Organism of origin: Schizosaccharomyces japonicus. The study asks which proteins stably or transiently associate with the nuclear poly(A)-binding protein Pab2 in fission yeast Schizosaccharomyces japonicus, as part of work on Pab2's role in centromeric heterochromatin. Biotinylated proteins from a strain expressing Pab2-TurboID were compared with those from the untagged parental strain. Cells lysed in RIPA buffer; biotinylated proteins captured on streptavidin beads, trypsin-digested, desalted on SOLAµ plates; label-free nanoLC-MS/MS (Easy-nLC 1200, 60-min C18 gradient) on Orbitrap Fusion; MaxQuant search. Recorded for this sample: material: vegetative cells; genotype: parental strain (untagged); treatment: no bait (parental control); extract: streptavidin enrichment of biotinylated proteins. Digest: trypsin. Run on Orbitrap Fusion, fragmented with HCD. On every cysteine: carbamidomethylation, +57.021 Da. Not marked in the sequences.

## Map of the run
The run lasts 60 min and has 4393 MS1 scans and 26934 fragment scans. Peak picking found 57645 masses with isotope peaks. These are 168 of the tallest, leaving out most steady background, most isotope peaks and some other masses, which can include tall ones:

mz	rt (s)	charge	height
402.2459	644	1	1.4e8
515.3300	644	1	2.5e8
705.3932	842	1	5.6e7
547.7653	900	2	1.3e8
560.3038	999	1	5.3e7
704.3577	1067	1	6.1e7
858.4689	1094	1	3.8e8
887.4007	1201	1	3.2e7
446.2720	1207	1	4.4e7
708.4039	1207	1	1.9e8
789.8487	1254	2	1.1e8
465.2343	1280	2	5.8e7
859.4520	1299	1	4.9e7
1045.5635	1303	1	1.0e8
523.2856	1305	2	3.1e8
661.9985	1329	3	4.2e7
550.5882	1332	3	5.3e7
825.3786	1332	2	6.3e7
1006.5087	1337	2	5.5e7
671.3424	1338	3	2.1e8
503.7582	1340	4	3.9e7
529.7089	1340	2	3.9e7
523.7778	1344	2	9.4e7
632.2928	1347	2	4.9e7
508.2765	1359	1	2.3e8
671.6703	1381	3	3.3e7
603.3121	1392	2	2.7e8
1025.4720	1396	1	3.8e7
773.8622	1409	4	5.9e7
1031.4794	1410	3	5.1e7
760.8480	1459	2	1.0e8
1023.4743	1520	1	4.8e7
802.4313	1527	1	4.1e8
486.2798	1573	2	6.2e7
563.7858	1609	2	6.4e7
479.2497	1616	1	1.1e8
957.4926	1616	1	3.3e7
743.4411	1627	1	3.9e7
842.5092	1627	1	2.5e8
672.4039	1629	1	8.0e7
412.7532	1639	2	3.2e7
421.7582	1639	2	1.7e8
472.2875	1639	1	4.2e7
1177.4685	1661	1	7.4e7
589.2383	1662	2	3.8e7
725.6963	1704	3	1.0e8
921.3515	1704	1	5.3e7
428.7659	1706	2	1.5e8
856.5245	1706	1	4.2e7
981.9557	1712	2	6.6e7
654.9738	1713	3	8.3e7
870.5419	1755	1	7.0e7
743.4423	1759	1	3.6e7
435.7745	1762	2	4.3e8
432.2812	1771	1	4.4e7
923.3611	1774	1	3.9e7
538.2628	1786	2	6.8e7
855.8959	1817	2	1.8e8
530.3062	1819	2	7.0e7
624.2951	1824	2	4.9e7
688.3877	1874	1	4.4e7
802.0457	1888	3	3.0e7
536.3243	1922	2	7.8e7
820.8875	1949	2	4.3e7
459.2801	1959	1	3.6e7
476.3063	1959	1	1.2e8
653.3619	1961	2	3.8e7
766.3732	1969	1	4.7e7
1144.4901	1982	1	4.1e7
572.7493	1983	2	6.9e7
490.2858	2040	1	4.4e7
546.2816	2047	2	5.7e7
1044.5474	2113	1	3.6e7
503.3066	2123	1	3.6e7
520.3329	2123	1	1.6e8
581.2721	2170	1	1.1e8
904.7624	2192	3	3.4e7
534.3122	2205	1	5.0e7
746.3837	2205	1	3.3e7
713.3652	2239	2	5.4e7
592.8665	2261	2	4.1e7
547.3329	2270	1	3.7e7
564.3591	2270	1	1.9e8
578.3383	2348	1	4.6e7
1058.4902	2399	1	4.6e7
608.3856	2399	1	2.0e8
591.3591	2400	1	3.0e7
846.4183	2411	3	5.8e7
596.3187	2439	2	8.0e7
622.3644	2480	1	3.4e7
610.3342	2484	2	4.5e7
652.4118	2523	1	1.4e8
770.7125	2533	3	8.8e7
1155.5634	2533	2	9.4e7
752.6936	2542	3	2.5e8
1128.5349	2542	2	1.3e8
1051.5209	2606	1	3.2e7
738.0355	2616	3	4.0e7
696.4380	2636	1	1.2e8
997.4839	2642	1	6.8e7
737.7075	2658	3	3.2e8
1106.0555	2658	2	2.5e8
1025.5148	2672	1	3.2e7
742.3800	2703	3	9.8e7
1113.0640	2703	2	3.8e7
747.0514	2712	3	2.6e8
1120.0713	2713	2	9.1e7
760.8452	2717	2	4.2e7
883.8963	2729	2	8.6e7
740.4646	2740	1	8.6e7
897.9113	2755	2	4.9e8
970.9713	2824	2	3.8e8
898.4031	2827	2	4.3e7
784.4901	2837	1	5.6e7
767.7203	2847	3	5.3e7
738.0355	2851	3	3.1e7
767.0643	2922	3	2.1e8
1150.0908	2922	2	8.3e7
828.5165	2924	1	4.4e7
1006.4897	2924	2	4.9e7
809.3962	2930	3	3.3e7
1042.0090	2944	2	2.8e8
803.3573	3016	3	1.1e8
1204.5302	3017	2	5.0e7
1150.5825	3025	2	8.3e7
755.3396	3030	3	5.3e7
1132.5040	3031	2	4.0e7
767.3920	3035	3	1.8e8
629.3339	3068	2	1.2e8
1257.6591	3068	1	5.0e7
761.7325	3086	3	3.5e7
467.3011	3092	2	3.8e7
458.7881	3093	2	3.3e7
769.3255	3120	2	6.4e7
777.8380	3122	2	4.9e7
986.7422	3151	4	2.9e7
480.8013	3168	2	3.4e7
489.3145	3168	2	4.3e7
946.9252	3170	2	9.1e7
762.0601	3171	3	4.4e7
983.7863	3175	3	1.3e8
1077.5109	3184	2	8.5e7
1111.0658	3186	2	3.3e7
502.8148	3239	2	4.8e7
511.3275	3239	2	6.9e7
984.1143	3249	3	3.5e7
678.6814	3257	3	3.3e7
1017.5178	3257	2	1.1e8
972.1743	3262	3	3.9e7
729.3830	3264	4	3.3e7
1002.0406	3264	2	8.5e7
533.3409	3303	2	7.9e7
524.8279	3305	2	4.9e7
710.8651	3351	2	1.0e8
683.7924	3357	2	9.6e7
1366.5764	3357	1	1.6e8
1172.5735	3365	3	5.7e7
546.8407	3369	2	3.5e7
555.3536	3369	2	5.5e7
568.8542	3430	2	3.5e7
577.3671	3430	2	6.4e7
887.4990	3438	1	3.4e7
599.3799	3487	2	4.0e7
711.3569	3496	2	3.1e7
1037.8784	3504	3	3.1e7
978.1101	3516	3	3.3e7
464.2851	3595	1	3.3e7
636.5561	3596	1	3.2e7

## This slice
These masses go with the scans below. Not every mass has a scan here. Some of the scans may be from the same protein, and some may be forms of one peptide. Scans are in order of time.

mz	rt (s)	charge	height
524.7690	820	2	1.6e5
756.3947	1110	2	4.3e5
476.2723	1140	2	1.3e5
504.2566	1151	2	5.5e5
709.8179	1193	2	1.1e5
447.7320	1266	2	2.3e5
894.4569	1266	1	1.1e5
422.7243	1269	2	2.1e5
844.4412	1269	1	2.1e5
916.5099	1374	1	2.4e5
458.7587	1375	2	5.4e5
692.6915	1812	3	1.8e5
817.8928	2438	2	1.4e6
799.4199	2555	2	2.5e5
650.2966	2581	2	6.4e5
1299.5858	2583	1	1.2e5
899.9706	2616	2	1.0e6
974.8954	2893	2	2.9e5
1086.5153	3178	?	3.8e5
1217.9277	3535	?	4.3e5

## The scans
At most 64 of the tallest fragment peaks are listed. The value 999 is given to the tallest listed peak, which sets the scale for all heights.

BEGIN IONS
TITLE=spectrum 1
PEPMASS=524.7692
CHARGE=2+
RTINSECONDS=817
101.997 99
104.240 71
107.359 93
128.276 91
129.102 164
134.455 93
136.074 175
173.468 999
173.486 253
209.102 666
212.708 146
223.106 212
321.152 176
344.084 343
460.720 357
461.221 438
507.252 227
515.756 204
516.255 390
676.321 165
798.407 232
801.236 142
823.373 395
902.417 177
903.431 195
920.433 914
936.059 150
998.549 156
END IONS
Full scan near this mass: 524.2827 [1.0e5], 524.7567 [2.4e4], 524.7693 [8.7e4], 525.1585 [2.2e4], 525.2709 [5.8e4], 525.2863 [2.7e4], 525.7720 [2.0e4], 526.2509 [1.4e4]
Candidate peptides: {"KPFEEEAAK": "85%"}
Protein: HMG box protein (hmo1, B6JYP7)
Peak assignments: y1-18 129.102; y8^2+ 460.720; parent-18^2+ 515.756; parent-17^2+ 516.255; y6 676.321; y7 823.373; b8 902.417; y8 920.433

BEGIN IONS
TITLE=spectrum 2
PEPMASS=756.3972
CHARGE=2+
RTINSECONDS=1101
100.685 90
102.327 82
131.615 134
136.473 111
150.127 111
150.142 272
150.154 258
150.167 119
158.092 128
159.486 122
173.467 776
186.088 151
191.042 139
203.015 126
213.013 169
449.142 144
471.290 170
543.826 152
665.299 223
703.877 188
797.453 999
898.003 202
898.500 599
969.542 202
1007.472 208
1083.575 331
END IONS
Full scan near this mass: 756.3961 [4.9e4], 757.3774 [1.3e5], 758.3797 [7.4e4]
Candidate peptides: {"NAATANATPAASPAVGK": "90%"}
Protein: HMG box protein (hmo1, B6JYP7)
Peak assignments: a2 158.092; b2 186.088; y5 471.290; y9 797.453; y10 898.500; y11 969.542; y12 1083.575

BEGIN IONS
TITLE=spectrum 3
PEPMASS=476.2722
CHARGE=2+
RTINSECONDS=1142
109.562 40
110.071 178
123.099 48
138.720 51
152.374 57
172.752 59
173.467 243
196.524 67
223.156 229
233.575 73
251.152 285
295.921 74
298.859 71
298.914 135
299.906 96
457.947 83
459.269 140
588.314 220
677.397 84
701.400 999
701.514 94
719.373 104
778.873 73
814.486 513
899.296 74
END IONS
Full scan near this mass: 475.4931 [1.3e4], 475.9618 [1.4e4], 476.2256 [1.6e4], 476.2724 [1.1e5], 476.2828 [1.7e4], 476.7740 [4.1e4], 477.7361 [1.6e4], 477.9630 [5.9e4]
Candidate peptides: {"HLIENVAR": "99%"}
Protein: Nucleolar GTP-binding protein 1 (nog1, B6K864)
Peak assignments: immonium H 110.071; a2 223.156; b2 251.152; y4 459.269; y5 588.314; y6 701.400; y7 814.486

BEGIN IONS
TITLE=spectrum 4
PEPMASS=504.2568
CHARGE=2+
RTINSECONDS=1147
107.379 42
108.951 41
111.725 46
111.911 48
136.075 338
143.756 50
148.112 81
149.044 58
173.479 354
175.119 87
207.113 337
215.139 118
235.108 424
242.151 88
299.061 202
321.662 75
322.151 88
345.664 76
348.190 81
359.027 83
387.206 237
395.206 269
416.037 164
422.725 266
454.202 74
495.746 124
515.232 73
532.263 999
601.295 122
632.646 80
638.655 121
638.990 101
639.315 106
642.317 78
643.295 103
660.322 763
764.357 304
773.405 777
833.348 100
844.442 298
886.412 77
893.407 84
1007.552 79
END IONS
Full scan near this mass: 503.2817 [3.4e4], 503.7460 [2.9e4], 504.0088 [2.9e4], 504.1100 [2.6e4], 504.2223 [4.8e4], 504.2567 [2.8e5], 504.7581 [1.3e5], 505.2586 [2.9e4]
Candidate peptides: {"YALQHGYR": "99%"}
Protein: Glucose 1-dehydrogenase (SJAG_02010, B6JZH0)
Peak assignments: immonium Y 136.075; y1 175.119; a2 207.113; b2 235.108; internal LQ 242.151; y5-17^2+ 322.151; b3 348.190; y6^2+ 387.206; y3 395.206; y7^2+ 422.725; parent-17^2+ 495.746; y4-17 515.232; y4 532.263; y5-17 643.295; y5 660.322; y6 773.405; y7 844.442

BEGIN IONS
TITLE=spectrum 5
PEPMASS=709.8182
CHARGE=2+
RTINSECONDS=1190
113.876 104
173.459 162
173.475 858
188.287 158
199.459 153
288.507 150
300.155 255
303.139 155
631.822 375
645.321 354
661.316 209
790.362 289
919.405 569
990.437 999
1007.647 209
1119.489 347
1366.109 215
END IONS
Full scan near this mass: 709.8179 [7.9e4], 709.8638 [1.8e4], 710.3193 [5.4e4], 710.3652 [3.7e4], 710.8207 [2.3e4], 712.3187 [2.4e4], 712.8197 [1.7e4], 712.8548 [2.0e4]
Candidate peptides: {"ADLEAEEEEQQK": "90%"}
Protein: WD repeat protein (pwp1, B6JZW4)
Peak assignments: b3 300.155; y5 661.316; y6 790.362; y7 919.405; y8 990.437; y9 1119.489

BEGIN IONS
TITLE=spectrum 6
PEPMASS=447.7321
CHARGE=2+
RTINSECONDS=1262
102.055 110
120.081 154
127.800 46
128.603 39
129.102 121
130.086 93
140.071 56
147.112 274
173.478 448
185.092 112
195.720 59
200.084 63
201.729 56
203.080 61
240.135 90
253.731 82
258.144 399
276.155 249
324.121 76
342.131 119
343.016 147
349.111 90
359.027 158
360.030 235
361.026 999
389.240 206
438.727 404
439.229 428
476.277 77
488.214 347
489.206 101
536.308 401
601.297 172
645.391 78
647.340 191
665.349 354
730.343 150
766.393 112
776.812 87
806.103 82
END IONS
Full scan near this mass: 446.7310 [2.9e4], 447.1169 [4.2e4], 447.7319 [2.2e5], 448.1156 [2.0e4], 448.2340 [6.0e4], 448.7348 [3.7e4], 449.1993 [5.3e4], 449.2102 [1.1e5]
Candidate peptides: {"QTEFIEK": "99%"}
Protein: Glucose 1-dehydrogenase (SJAG_02010, B6JZH0)
Peak assignments: immonium E 102.055; immonium F 120.081; y1-18 129.102; y1-17 130.086; y1 147.112; y2-18 258.144; y2 276.155; b3-17 342.131; y3 389.240; parent-18^2+ 438.727; parent-18^2+ isotope 439.229; b4-18 488.214; y4 536.308; b5-18 601.297; y5-18 647.340; y5 665.349; b6-18 730.343; y6 766.393

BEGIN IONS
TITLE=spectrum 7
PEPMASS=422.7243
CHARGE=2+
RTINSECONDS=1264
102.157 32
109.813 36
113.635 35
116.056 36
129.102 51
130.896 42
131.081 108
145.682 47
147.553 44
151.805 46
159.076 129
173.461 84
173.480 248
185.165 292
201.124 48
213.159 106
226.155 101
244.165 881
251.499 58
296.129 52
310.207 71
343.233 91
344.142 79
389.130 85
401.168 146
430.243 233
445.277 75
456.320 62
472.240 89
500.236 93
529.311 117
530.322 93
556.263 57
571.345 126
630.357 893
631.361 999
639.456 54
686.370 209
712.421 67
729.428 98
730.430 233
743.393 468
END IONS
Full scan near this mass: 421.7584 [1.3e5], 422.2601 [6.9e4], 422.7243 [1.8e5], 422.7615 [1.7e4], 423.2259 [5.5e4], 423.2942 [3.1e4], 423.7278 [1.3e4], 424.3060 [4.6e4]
Candidate peptides: {"TGDDLVPK": "99%"}
Protein: Glucose 1-dehydrogenase (SJAG_02010, B6JZH0)
Peak assignments: y1-18 129.102; a2 131.081; b2 159.076; y2-18 226.155; y2 244.165; y3 343.233; internal DDL 344.142; b4 389.130; internal GDDL 401.168; y4 456.320; y5 571.345; y6 686.370; y7 743.393
Looks chimeric with: IVTVTGPR, charge 2, m/z 421.76; its peaks: b2 213.159; y4 430.243; y5 529.311; y6 630.357; y7 729.428

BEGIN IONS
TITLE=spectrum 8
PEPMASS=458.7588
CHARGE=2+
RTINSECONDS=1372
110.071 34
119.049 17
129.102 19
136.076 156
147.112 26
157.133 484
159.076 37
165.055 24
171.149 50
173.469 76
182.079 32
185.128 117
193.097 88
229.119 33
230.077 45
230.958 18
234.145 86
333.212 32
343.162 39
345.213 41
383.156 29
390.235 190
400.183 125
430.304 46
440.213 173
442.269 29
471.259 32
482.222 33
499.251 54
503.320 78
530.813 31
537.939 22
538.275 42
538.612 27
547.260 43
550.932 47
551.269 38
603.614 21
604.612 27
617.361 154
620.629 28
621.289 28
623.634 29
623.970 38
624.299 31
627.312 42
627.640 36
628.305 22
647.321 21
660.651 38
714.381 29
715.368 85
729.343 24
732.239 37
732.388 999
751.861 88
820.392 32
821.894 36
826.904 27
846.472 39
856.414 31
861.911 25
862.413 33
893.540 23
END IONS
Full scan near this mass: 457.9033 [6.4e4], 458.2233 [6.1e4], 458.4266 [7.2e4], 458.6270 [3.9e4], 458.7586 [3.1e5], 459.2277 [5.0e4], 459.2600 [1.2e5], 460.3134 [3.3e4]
Candidate peptides: {"AIDNIGVSK": "99%"}
Protein: Glucose 1-dehydrogenase (SJAG_02010, B6JZH0)
Peak assignments: y1-18 129.102; y1 147.112; a2 157.133; b2 185.128; internal ID 229.119; internal DN 230.077; y2 234.145; y3 333.212; internal IDN 343.162; y4 390.235; internal DNIG 400.183; y5 503.320; y6 617.361; y7-18 714.381; y7-17 715.368; y7 732.388

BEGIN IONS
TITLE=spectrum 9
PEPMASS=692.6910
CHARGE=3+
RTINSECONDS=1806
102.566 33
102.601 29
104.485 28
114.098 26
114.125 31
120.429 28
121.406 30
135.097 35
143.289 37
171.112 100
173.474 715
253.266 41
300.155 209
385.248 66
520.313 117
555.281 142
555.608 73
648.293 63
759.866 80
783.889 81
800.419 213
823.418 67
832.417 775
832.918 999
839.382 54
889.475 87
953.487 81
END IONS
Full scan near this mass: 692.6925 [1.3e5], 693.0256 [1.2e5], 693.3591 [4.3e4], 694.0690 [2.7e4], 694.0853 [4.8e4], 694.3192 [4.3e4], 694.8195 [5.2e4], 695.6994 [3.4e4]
Candidate peptides: {"VAEIPPAVHQM(+15.99)ETHPYLK": "90%"}
Protein: Glucose 1-dehydrogenase (SJAG_02010, B6JZH0)
Peak assignments: b2 171.112; b3 300.155; y4 520.313; y13^2+ 783.889; y14-64^2+ 800.419; y14-18^2+ 823.418; y14^2+ 832.417; y14^2+ isotope 832.918; y16^2+ 953.487

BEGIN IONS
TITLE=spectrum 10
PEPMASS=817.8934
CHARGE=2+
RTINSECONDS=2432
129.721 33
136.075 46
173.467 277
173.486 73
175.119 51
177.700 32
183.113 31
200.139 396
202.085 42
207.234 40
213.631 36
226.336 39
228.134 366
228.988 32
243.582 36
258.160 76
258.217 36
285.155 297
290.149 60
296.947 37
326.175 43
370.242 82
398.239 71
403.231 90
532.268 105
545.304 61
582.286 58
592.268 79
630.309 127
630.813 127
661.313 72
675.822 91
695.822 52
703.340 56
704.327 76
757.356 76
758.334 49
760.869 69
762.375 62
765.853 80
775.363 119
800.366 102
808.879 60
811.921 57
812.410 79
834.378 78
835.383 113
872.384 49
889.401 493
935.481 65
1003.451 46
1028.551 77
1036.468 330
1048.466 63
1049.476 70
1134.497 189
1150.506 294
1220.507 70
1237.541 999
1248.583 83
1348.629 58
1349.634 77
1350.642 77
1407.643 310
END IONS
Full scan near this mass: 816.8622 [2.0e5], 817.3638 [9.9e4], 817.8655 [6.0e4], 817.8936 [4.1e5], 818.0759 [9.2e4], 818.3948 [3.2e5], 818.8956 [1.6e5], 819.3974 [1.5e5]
Candidate peptides: {"NIGISNFNNEELDR": "99%"}
Protein: Glucose 1-dehydrogenase (SJAG_02010, B6JZH0)
Peak assignments: y1 175.119; a2 200.139; b2 228.134; b3 285.155; y2 290.149; a4 370.242; b4 398.239; y3 403.231; y4 532.268; b6-17 582.286; y5 661.313; y11^2+ 675.822; y12-17^2+ 695.822; y12^2+ 704.327; y6-17 758.334; y13^2+ 760.869; y6 775.363; parent-18^2+ 808.879; y7 889.401; y8 1036.468; y9 1150.506; y10-17 1220.507; y10 1237.541; y12 1407.643

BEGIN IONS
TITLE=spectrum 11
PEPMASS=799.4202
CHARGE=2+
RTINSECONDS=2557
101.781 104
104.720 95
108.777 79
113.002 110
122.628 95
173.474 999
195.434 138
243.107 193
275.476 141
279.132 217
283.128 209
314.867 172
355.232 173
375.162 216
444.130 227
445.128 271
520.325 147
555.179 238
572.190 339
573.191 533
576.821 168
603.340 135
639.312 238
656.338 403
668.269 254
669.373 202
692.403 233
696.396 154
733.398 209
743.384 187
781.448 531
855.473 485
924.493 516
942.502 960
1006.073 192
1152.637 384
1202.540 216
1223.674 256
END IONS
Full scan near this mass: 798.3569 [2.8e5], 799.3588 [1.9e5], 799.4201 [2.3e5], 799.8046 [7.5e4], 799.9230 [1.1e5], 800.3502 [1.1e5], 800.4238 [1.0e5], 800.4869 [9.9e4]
Candidate peptides: {"LGIHVTAYSPLANQN": "99%"}
Protein: Glucose 1-dehydrogenase (SJAG_02010, B6JZH0)
Peak assignments: y2-18 243.107; y3 375.162; b5 520.325; b11^2+ 576.821; b12-18^2+ 603.340; y6-17 639.312; y6 656.338; b13^2+ 669.373; b7 692.403; b14^2+ 733.398; b8 855.473; b9-18 924.493; b9 942.502; b11 1152.637; b12 1223.674

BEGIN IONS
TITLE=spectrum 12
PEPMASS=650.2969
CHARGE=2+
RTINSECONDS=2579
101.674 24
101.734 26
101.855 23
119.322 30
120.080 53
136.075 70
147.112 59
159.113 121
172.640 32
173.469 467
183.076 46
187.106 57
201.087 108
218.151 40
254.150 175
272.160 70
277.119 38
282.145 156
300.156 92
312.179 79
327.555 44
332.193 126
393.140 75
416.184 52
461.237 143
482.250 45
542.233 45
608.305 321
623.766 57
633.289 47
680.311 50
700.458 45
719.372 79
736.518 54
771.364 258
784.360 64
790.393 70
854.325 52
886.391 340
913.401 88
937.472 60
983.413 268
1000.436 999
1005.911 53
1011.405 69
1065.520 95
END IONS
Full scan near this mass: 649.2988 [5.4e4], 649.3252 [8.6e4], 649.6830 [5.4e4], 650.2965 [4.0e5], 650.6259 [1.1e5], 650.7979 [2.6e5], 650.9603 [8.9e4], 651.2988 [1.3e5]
Candidate peptides: {"(+42.01)-ASVNDYFENAK": "99%"}
Protein: Glucose 1-dehydrogenase (SJAG_02010, B6JZH0)
Peak assignments: immonium F 120.080; immonium Y 136.075; y1 147.112; internal SV-28 159.113; b2-18 183.076; internal SV 187.106; b2 201.087; y2 218.151; a3 272.160; internal FE 277.119; b3-18 282.145; b3 300.156; y3 332.193; internal NDY 393.140; y4 461.237; y5 608.305; y6 771.364; y7 886.391; y8-17 983.413; y8 1000.436

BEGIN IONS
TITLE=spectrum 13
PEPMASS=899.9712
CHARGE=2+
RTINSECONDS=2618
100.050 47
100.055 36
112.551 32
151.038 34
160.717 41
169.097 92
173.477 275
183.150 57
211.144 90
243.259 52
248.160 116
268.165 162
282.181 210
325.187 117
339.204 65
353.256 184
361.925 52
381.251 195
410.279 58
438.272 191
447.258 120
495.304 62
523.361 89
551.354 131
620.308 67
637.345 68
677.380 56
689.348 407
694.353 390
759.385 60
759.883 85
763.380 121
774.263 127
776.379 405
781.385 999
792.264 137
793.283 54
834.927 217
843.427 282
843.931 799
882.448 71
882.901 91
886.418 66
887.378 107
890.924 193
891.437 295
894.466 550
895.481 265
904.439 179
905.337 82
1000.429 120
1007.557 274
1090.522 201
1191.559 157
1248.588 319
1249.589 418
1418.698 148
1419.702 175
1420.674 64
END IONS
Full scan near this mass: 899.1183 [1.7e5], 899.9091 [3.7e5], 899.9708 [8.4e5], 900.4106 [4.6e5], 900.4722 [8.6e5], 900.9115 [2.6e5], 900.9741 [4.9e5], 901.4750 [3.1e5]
Candidate peptides: {"IPAVGLGTWQSPTNETK": "99%"}
Protein: Glucose 1-dehydrogenase (SJAG_02010, B6JZH0)
Peak assignments: a2 183.150; b2 211.144; y2 248.160; internal PAV 268.165; b3 282.181; internal PAVG 325.187; a4 353.256; b4 381.251; a5 410.279; b5 438.272; a6 523.361; b6 551.354; y6 689.348; y14^2+ 759.385; y14^2+ isotope 759.883; y7 776.379; y16^2+ 843.427; y8-18 886.418; y8 904.439; y9 1090.522; y10 1191.559; y11 1248.588; y11 isotope 1249.589; y13 1418.698; y13 isotope 1419.702

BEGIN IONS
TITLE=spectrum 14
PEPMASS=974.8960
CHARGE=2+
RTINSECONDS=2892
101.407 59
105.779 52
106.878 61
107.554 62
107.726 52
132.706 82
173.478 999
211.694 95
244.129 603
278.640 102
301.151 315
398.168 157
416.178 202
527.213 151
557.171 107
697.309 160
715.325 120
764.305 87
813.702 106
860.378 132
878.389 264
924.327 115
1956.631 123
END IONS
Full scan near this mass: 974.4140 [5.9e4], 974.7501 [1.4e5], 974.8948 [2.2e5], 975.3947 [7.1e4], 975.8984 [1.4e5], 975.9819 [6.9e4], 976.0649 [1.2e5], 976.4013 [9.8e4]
Candidate peptides: {"VFCNENCFYGLEDGPQ": "90%"}
Protein: Glucose 1-dehydrogenase (SJAG_02010, B6JZH0)
Peak assignments: y2 244.129; y3 301.151; y4-18 398.168; y4 416.178; y5-18 527.213; y7-18 697.309; y7 715.325; b6 764.305; y8-18 860.378; y8 878.389; b7 924.327

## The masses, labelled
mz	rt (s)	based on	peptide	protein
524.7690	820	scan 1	KPFEEEAAK	hmo1
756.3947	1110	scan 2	NAATANATPAASPAVGK	hmo1
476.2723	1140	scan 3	HLIENVAR	nog1
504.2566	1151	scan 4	YALQHGYR	Glucose 1-dehydrogenase (B6JZH0)
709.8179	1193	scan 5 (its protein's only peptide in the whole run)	ADLEAEEEEQQK	pwp1 (rests on one peptide)
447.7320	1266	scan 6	QTEFIEK	Glucose 1-dehydrogenase (B6JZH0)
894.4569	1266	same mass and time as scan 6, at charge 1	QTEFIEK	Glucose 1-dehydrogenase (B6JZH0)
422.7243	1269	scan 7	TGDDLVPK	Glucose 1-dehydrogenase (B6JZH0)
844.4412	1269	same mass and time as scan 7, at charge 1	TGDDLVPK	Glucose 1-dehydrogenase (B6JZH0)
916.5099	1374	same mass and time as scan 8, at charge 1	AIDNIGVSK	Glucose 1-dehydrogenase (B6JZH0)
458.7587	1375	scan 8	AIDNIGVSK	Glucose 1-dehydrogenase (B6JZH0)
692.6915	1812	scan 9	VAEIPPAVHQM(+15.99)ETHPYLK	Glucose 1-dehydrogenase (B6JZH0)
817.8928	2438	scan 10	NIGISNFNNEELDR	Glucose 1-dehydrogenase (B6JZH0)
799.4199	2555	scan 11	LGIHVTAYSPLANQN	Glucose 1-dehydrogenase (B6JZH0)
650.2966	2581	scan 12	(+42.01)-ASVNDYFENAK	Glucose 1-dehydrogenase (B6JZH0)
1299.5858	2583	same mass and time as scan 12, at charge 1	(+42.01)-ASVNDYFENAK	Glucose 1-dehydrogenase (B6JZH0)
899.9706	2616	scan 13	IPAVGLGTWQSPTNETK	Glucose 1-dehydrogenase (B6JZH0)
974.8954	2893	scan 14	VFCNENCFYGLEDGPQ	Glucose 1-dehydrogenase (B6JZH0)
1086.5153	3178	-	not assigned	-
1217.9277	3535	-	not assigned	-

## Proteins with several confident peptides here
- Scans 1 and 2: 2 peptides of HMG box protein (hmo1, B6JYP7). These scans cover residues 168-176 and 274-290 of its 310 residues.
- Scans 4, 6, 7, 8, 9, 10, 11, 12, 13 and 14: 10 peptides of Glucose 1-dehydrogenase (SJAG_02010, B6JZH0). These scans cover residues 2-12, 24-40, 45-52, 125-132, 163-176, 180-204, 208-222, 292-300 and 307-322 of its 322 residues.